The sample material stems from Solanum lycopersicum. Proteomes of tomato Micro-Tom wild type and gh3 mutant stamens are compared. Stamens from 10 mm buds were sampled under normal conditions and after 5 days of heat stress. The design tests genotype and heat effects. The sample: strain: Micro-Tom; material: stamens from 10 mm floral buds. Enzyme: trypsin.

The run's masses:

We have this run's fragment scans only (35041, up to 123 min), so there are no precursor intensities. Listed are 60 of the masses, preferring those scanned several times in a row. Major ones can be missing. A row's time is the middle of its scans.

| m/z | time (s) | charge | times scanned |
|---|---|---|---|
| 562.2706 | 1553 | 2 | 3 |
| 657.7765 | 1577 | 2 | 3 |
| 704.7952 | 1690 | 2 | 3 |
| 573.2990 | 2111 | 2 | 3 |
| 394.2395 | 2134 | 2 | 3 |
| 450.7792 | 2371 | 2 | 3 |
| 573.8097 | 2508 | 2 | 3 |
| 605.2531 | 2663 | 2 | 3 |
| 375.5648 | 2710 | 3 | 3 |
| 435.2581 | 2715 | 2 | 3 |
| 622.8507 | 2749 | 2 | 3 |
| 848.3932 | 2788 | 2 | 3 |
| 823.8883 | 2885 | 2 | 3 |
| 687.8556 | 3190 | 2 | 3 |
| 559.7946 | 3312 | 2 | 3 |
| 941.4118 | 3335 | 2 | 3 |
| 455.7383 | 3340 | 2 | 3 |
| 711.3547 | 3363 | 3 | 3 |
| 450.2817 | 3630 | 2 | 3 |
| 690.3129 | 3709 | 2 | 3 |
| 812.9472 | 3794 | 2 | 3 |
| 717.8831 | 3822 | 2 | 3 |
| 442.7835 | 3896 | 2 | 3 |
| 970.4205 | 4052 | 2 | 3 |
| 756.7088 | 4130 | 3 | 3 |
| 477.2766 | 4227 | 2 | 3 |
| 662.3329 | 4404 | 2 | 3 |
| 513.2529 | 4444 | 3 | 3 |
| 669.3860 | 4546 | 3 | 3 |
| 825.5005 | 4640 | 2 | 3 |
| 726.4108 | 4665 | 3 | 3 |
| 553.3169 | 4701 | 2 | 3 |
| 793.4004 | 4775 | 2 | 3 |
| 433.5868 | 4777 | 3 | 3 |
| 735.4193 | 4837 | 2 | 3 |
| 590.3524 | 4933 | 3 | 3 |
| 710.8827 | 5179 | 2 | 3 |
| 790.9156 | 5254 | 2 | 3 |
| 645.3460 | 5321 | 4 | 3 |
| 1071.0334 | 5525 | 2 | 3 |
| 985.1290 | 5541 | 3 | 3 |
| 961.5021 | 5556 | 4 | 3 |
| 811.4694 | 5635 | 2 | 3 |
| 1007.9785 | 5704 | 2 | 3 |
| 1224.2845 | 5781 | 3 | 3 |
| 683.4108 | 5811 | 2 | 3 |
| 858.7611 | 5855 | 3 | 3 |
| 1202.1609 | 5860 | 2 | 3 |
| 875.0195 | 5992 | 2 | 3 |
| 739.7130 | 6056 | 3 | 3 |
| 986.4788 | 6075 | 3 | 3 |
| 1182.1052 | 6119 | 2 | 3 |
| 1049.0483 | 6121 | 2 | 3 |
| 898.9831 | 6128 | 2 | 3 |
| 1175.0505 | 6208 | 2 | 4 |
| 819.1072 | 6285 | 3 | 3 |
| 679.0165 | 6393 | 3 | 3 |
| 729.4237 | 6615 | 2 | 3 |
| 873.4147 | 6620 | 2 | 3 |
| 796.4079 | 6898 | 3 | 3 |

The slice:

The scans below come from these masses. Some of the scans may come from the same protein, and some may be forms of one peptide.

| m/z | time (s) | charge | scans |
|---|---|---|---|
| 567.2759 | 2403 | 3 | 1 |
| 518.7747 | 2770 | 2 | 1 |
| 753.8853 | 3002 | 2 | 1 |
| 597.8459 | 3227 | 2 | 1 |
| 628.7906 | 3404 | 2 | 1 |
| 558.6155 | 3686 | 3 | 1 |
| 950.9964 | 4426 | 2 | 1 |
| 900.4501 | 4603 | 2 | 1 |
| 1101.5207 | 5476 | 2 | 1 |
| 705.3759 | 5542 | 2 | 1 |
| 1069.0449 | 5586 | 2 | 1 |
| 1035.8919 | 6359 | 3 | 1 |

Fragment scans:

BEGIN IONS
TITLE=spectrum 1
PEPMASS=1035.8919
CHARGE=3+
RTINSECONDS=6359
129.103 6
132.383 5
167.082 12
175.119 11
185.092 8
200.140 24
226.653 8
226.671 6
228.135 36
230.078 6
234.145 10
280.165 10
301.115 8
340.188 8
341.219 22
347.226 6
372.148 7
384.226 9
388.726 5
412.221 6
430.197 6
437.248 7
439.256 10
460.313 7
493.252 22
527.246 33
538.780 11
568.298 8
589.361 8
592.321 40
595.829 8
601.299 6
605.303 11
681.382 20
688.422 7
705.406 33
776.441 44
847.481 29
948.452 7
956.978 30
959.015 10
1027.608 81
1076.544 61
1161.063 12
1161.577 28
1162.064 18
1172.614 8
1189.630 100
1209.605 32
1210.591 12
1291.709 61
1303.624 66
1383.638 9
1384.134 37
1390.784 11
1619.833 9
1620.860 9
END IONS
What it could be:
1. HGAQVVLAANDLPSINDVTYPELVEIISK [confident]
Protein: Damage-control phosphatase ARMT1-like metal-binding domain-containing protein (A0A3Q7IIH8)
Matched peaks: 129.103 y1-H2O, 167.082 int. PS-H2O, 185.092 int. PS, 200.140 int. QV-CO, 228.135 int. QV, 230.078 int. ND, 234.145 y2, 301.115 int. AND, 340.188 int. PEL, 347.226 y3, 388.726 b8 2+, 412.221 int. PSIN, 430.197 int. SIND, 439.256 int. PELV, 460.313 y4, 493.252 b5, 527.246 int. PSIND, 538.780 b11 2+, 568.298 int. PELVE, 589.361 y5, 592.321 b6, 595.829 y10 2+, 681.382 int. PELVEI, 688.422 y6, 705.406 b7, 776.441 b8, 847.481 b9, 959.015 y17 2+, 1027.608 y9, 1076.544 b11, 1172.614 b12-NH3, 1189.630 b12, 1209.605 b23 2+, 1291.709 y11, 1390.784 y12, 1619.833 y14

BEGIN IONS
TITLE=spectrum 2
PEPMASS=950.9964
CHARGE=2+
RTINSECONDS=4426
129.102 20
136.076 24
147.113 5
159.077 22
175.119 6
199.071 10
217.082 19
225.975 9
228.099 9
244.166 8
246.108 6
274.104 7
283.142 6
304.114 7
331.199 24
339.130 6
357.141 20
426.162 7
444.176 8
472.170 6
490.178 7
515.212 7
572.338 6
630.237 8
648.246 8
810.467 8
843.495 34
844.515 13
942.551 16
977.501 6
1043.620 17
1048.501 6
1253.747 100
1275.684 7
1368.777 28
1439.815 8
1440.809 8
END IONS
What it could be:
1. SASESADPLTVSALQISPK [confident]
Protein: MI domain-containing protein (LOC101258853, A0A3Q7G6Q9)
Matched peaks: 129.102 y1-H2O, 147.113 y1, 159.077 b2, 199.071 int. SE-H2O, 217.082 int. SE, 228.099 b3-H2O, 244.166 y2, 246.108 b3, 274.104 int. SAD, 304.114 int. SES, 331.199 y3, 357.141 b4-H2O, 444.176 b5-H2O, 515.212 b6-H2O, 572.338 y5, 630.237 b7-H2O, 648.246 b7, 843.495 y8, 1043.620 y10, 1253.747 y12, 1368.777 y13, 1439.815 y14, 1440.809 y14 13C

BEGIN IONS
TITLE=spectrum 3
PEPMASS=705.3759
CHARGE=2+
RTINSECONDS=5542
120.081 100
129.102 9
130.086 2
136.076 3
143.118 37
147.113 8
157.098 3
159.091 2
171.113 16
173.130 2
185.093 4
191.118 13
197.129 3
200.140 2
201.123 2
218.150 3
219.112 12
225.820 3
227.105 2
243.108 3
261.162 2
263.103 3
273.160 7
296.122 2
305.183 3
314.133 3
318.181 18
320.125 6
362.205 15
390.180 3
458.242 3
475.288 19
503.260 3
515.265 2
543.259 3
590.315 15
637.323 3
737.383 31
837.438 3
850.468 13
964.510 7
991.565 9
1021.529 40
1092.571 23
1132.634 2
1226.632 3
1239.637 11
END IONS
What it could be:
1. GIFAGNIFDLGSAK [confident]
Protein: Damage-control phosphatase ARMT1-like metal-binding domain-containing protein (A0A3Q7IIH8)
Matched peaks: 120.081 imm F, 129.102 y1-H2O, 130.086 y1-NH3, 143.118 a2, 147.113 y1, 171.113 b2, 191.118 int. FA-CO, 200.140 y2-H2O, 201.123 y2-NH3, 218.150 y2, 219.112 int. FA, 243.108 int. AGN, 261.162 int. IF, 263.103 int. FD, 305.183 y3, 318.181 b3, 362.205 y4, 390.180 int. FAGN, 475.288 y5, 543.259 b6-NH3, 590.315 y6, 737.383 y7, 850.468 y8, 964.510 y9, 1021.529 y10, 1092.571 y11, 1239.637 y12

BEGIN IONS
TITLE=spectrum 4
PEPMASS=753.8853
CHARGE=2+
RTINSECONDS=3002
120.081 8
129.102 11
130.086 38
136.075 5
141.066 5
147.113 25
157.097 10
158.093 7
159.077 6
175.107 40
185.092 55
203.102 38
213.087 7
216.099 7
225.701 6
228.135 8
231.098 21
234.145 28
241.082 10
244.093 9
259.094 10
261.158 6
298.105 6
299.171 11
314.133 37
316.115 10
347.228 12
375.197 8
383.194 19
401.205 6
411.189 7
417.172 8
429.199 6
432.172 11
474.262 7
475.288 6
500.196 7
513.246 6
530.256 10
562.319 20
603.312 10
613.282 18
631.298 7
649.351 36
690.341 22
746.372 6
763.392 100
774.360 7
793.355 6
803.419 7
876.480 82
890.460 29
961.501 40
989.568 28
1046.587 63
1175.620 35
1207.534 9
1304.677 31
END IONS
What it could be:
1. TTEEGLINSSQLSK [confident]
Protein: MI domain-containing protein (LOC101258853, A0A3Q7G6Q9)
Matched peaks: 129.102 y1-H2O, 130.086 y1-NH3, 147.113 y1, 175.107 a2, 185.092 b2-H2O, 203.102 b2, 213.087 int. TE-H2O, 216.099 int. SQ, 228.135 int. IN, 231.098 int. TE, 234.145 y2, 241.082 int. EE-H2O, 259.094 int. EE, 298.105 int. EEG-H2O, 314.133 b3-H2O, 316.115 int. EEG, 347.228 y3, 417.172 int. NSSQ, 429.199 int. EEGL, 475.288 y4, 500.196 b5-H2O, 562.319 y5, 613.282 b6-H2O, 631.298 b6, 649.351 y6, 746.372 y7-NH3, 763.392 y7, 876.480 y8, 989.568 y9, 1046.587 y10, 1175.620 y11, 1304.677 y12

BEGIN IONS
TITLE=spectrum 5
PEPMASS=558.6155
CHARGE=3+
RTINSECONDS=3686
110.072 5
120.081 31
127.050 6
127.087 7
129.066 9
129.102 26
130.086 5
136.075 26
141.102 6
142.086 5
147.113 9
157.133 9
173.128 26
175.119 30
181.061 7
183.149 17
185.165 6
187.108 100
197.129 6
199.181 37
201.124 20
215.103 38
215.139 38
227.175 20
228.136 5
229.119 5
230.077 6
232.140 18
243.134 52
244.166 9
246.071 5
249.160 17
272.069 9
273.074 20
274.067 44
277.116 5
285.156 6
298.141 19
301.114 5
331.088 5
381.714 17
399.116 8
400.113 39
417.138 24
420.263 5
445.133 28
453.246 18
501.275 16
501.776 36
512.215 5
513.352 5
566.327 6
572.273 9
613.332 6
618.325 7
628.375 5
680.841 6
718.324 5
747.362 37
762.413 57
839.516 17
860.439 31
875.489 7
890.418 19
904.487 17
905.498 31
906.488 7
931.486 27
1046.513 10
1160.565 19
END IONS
What it could be:
1. DVVSLNDAIEDEAKR [confident]
Protein: Damage-control phosphatase ARMT1-like metal-binding domain-containing protein (A0A3Q7IIH8)
Matched peaks: 175.119 y1, 187.108 a2, 215.103 b2, 301.114 int. NDA, 572.273 y10-NH3 2+, 618.325 y5, 680.841 y12 2+, 747.362 y6, 931.486 y8, 1046.513 y9, 1160.565 y10

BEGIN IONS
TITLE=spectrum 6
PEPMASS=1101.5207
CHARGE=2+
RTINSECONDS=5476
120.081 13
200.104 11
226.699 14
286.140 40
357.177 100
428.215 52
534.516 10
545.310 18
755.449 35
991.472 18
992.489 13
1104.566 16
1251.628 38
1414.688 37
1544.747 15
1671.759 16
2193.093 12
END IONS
What it could be:
1. AQSMIQEYFLSGDIEEVSR [fairly confident]
Protein: MI domain-containing protein (LOC101258853, A0A3Q7G6Q9)
Matched peaks: 120.081 imm F, 200.104 b2, 286.140 int. GDI, 991.472 y9, 1104.566 y10, 1251.628 y11, 1414.688 y12

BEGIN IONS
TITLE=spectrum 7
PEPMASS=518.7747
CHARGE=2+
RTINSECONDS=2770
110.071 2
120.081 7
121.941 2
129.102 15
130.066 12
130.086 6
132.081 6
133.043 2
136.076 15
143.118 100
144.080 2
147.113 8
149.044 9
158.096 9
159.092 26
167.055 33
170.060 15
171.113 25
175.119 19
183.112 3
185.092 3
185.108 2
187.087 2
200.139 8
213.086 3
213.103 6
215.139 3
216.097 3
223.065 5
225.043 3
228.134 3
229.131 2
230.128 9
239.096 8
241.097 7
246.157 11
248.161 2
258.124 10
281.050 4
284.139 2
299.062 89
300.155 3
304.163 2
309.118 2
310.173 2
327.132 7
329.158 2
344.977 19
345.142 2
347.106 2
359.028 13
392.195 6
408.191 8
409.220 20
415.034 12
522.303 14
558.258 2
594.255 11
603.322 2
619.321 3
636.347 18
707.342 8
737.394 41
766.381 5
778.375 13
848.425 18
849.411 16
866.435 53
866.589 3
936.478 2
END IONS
What it could be:
1. GIETNLYAR [confident]
Protein: Damage-control phosphatase ARMT1-like metal-binding domain-containing protein (A0A3Q7IIH8)
Matched peaks: 136.076 imm Y, 143.118 a2, 171.113 b2, 175.119 y1, 200.139 int. NL-CO, 216.097 int. TN, 228.134 int. NL, 229.131 y2-NH3, 246.157 y2, 300.155 b3, 327.132 int. ETN-H2O, 345.142 int. ETN, 392.195 y3-NH3, 409.220 y3, 522.303 y4, 619.321 y5-NH3, 636.347 y5, 737.394 y6, 848.425 y7-H2O, 849.411 y7-NH3, 866.435 y7

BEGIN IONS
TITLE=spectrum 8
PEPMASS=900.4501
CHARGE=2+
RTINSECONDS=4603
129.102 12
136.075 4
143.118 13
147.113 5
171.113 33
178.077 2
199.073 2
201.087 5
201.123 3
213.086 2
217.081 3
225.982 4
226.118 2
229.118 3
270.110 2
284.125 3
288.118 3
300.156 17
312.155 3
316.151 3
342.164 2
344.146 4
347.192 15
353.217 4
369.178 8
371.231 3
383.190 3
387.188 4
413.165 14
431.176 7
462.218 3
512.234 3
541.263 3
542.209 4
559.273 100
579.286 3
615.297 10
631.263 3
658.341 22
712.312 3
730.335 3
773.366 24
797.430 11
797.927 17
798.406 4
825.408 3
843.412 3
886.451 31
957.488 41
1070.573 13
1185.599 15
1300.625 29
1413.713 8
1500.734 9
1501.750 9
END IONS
What it could be:
1. VAESLDDLALDVPDAEK [confident]
Protein: MI domain-containing protein (LOC101258853, A0A3Q7G6Q9)
Matched peaks: 129.102 y1-H2O, 143.118 a2, 147.113 y1, 171.113 b2, 199.073 int. ES-H2O, 201.087 int. AE, 201.123 int. SL, 213.086 int. PD, 217.081 int. ES, 229.118 int. LD, 270.110 int. AES-H2O, 284.125 int. PDA, 288.118 int. AES, 300.156 b3, 312.155 int. DVP, 316.151 int. SLD, 344.146 int. LDD, 347.192 y3, 369.178 b4-H2O, 383.190 int. VPDA, 387.188 b4, 413.165 int. PDAE, 431.176 int. SLDD, 462.218 y4, 541.263 y5-H2O, 559.273 y5, 615.297 b6, 658.341 y6, 712.312 b7-H2O, 773.366 y7, 843.412 b8, 886.451 y8, 957.488 y9, 1070.573 y10, 1185.599 y11, 1300.625 y12, 1413.713 y13, 1500.734 y14

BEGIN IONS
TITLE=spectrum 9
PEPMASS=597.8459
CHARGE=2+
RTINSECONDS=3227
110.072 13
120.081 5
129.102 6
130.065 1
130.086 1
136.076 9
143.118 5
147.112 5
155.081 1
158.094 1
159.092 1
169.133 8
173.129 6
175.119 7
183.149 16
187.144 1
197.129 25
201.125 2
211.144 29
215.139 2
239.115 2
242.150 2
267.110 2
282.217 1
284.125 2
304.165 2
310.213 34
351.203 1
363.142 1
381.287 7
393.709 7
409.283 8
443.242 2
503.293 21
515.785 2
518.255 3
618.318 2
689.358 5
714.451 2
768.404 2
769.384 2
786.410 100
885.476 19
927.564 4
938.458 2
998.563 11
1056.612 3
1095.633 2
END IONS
What it could be:
1. VPIVPADGAISR [confident]
Protein: Pyrrolidone-carboxylate peptidase (LOC101258789, A0A3Q7EPA5)
Matched peaks: 158.094 y1-NH3, 169.133 a2, 173.129 int. IS-CO, 175.119 y1, 183.149 int. PI-CO, 197.129 b2, 201.125 int. IS, 211.144 int. PI, 242.150 int. GAI, 282.217 a3, 284.125 int. PAD, 310.213 b3, 381.287 a4, 393.709 y8 2+, 409.283 b4, 443.242 y9 2+, 503.293 y5, 618.318 y6, 689.358 y7, 768.404 y8-H2O, 769.384 y8-NH3, 786.410 y8, 885.476 y9, 998.563 y10

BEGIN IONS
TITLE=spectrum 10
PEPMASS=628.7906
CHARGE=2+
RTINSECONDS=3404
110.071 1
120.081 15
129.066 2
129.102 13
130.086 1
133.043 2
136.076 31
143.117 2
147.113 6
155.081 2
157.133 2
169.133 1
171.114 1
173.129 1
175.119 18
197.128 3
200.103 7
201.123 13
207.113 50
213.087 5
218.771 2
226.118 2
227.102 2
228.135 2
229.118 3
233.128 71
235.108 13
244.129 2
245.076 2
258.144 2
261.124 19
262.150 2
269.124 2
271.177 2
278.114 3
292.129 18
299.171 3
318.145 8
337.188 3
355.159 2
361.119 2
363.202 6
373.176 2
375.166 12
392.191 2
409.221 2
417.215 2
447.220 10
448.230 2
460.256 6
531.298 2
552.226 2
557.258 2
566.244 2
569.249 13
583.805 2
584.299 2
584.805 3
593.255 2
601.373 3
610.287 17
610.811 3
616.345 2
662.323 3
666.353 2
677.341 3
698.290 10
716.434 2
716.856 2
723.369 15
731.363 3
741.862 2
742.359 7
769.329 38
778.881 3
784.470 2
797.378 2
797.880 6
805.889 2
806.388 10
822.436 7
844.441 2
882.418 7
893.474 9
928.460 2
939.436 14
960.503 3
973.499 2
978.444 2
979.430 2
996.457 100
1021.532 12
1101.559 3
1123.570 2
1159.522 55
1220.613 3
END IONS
What it could be:
1. PYGGIAEC[+57.0215]FSR [fairly confident]
Matched peaks: 120.081 imm F, 133.043 imm C(cam), 136.076 imm Y, 143.117 int. GI-CO, 171.114 int. GI, 175.119 y1, 207.113 int. FS-CO, 228.135 int. GGI, 233.128 a2, 235.108 int. FS, 261.124 b2, 262.150 y2, 278.114 int. YGG, 299.171 int. GGIA, 318.145 b3, 361.119 int. AEC[+57.0215], 375.166 b4, 392.191 y3-NH3, 409.221 y3, 552.226 y4-NH3, 569.249 y4, 698.290 y5, 769.329 y6, 882.418 y7, 939.436 y8, 978.444 y9-H2O, 979.430 y9-NH3, 996.457 y9, 1159.522 y10
Probably co-isolated: VPASVPDPYEDAEQLKK, charge 3, m/z 629.32; its peaks: 147.113 y1, 197.128 b2, 716.434 y6, 960.503 y8, 1123.570 y9, 1220.613 y10

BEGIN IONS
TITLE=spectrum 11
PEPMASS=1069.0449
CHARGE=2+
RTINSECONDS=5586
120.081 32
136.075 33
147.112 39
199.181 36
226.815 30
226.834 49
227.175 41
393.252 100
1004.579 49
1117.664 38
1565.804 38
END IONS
What it could be:
1. ILESENSSC[+57.0215]LAELNAIFVK [fairly confident]
Protein: MI domain-containing protein (LOC101258853, A0A3Q7G6Q9)
Matched peaks: 120.081 imm F, 147.112 y1, 199.181 a2, 227.175 b2, 393.252 y3, 1004.579 y9, 1117.664 y10, 1565.804 y14

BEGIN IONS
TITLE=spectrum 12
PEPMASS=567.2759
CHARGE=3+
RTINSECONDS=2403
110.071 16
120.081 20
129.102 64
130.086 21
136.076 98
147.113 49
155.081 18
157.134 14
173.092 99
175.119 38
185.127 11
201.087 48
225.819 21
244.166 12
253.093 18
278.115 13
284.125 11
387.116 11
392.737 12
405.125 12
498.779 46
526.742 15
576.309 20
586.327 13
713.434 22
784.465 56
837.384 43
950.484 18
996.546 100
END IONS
What it could be:
1. AESDDSVPDAPIRAEK [fairly confident]
Protein: Damage-control phosphatase ARMT1-like metal-binding domain-containing protein (A0A3Q7IIH8)
Matched peaks: 129.102 y1-H2O, 130.086 y1-NH3, 147.113 y1, 173.092 a2, 201.087 b2, 284.125 int. PDA, 392.737 y7 2+, 405.125 int. SDDS, 498.779 y9 2+, 713.434 y6, 784.465 y7, 996.546 y9

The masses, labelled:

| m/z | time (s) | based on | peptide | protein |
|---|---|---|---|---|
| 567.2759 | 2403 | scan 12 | AESDDSVPDAPIRAEK | Damage-control phosphatase ARMT1-like metal-binding domain-containing protein (A0A3Q7IIH8) |
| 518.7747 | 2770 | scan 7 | GIETNLYAR | Damage-control phosphatase ARMT1-like metal-binding domain-containing protein (A0A3Q7IIH8) |
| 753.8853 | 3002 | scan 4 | TTEEGLINSSQLSK | MI domain-containing protein (A0A3Q7G6Q9) |
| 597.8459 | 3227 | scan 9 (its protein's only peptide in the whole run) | VPIVPADGAISR | Pyrrolidone-carboxylate peptidase (A0A3Q7EPA5) (rests on one peptide) |
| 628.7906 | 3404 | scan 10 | PYGGIAEC[+57.0215]FSR | - |
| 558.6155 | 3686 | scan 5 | DVVSLNDAIEDEAKR | Damage-control phosphatase ARMT1-like metal-binding domain-containing protein (A0A3Q7IIH8) |
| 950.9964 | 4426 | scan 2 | SASESADPLTVSALQISPK | MI domain-containing protein (A0A3Q7G6Q9) |
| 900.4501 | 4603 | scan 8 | VAESLDDLALDVPDAEK | MI domain-containing protein (A0A3Q7G6Q9) |
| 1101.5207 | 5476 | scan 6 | AQSMIQEYFLSGDIEEVSR | MI domain-containing protein (A0A3Q7G6Q9) |
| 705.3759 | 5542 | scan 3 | GIFAGNIFDLGSAK | Damage-control phosphatase ARMT1-like metal-binding domain-containing protein (A0A3Q7IIH8) |
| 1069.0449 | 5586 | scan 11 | ILESENSSC[+57.0215]LAELNAIFVK | MI domain-containing protein (A0A3Q7G6Q9) |
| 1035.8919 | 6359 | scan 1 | HGAQVVLAANDLPSINDVTYPELVEIISK | Damage-control phosphatase ARMT1-like metal-binding domain-containing protein (A0A3Q7IIH8) |

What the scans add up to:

- Scans 1, 3, 5, 7 and 12: 5 peptides of Damage-control phosphatase ARMT1-like metal-binding domain-containing protein (A0A3Q7IIH8). These scans cover residues 60-75, 137-151, 158-171, 197-225 and 280-288 of its 579 residues.
- Scans 2, 4, 6, 8 and 11: 5 peptides of MI domain-containing protein (LOC101258853, A0A3Q7G6Q9). These scans cover residues 18-36, 358-371, 436-473 and 677-693 of its 727 residues.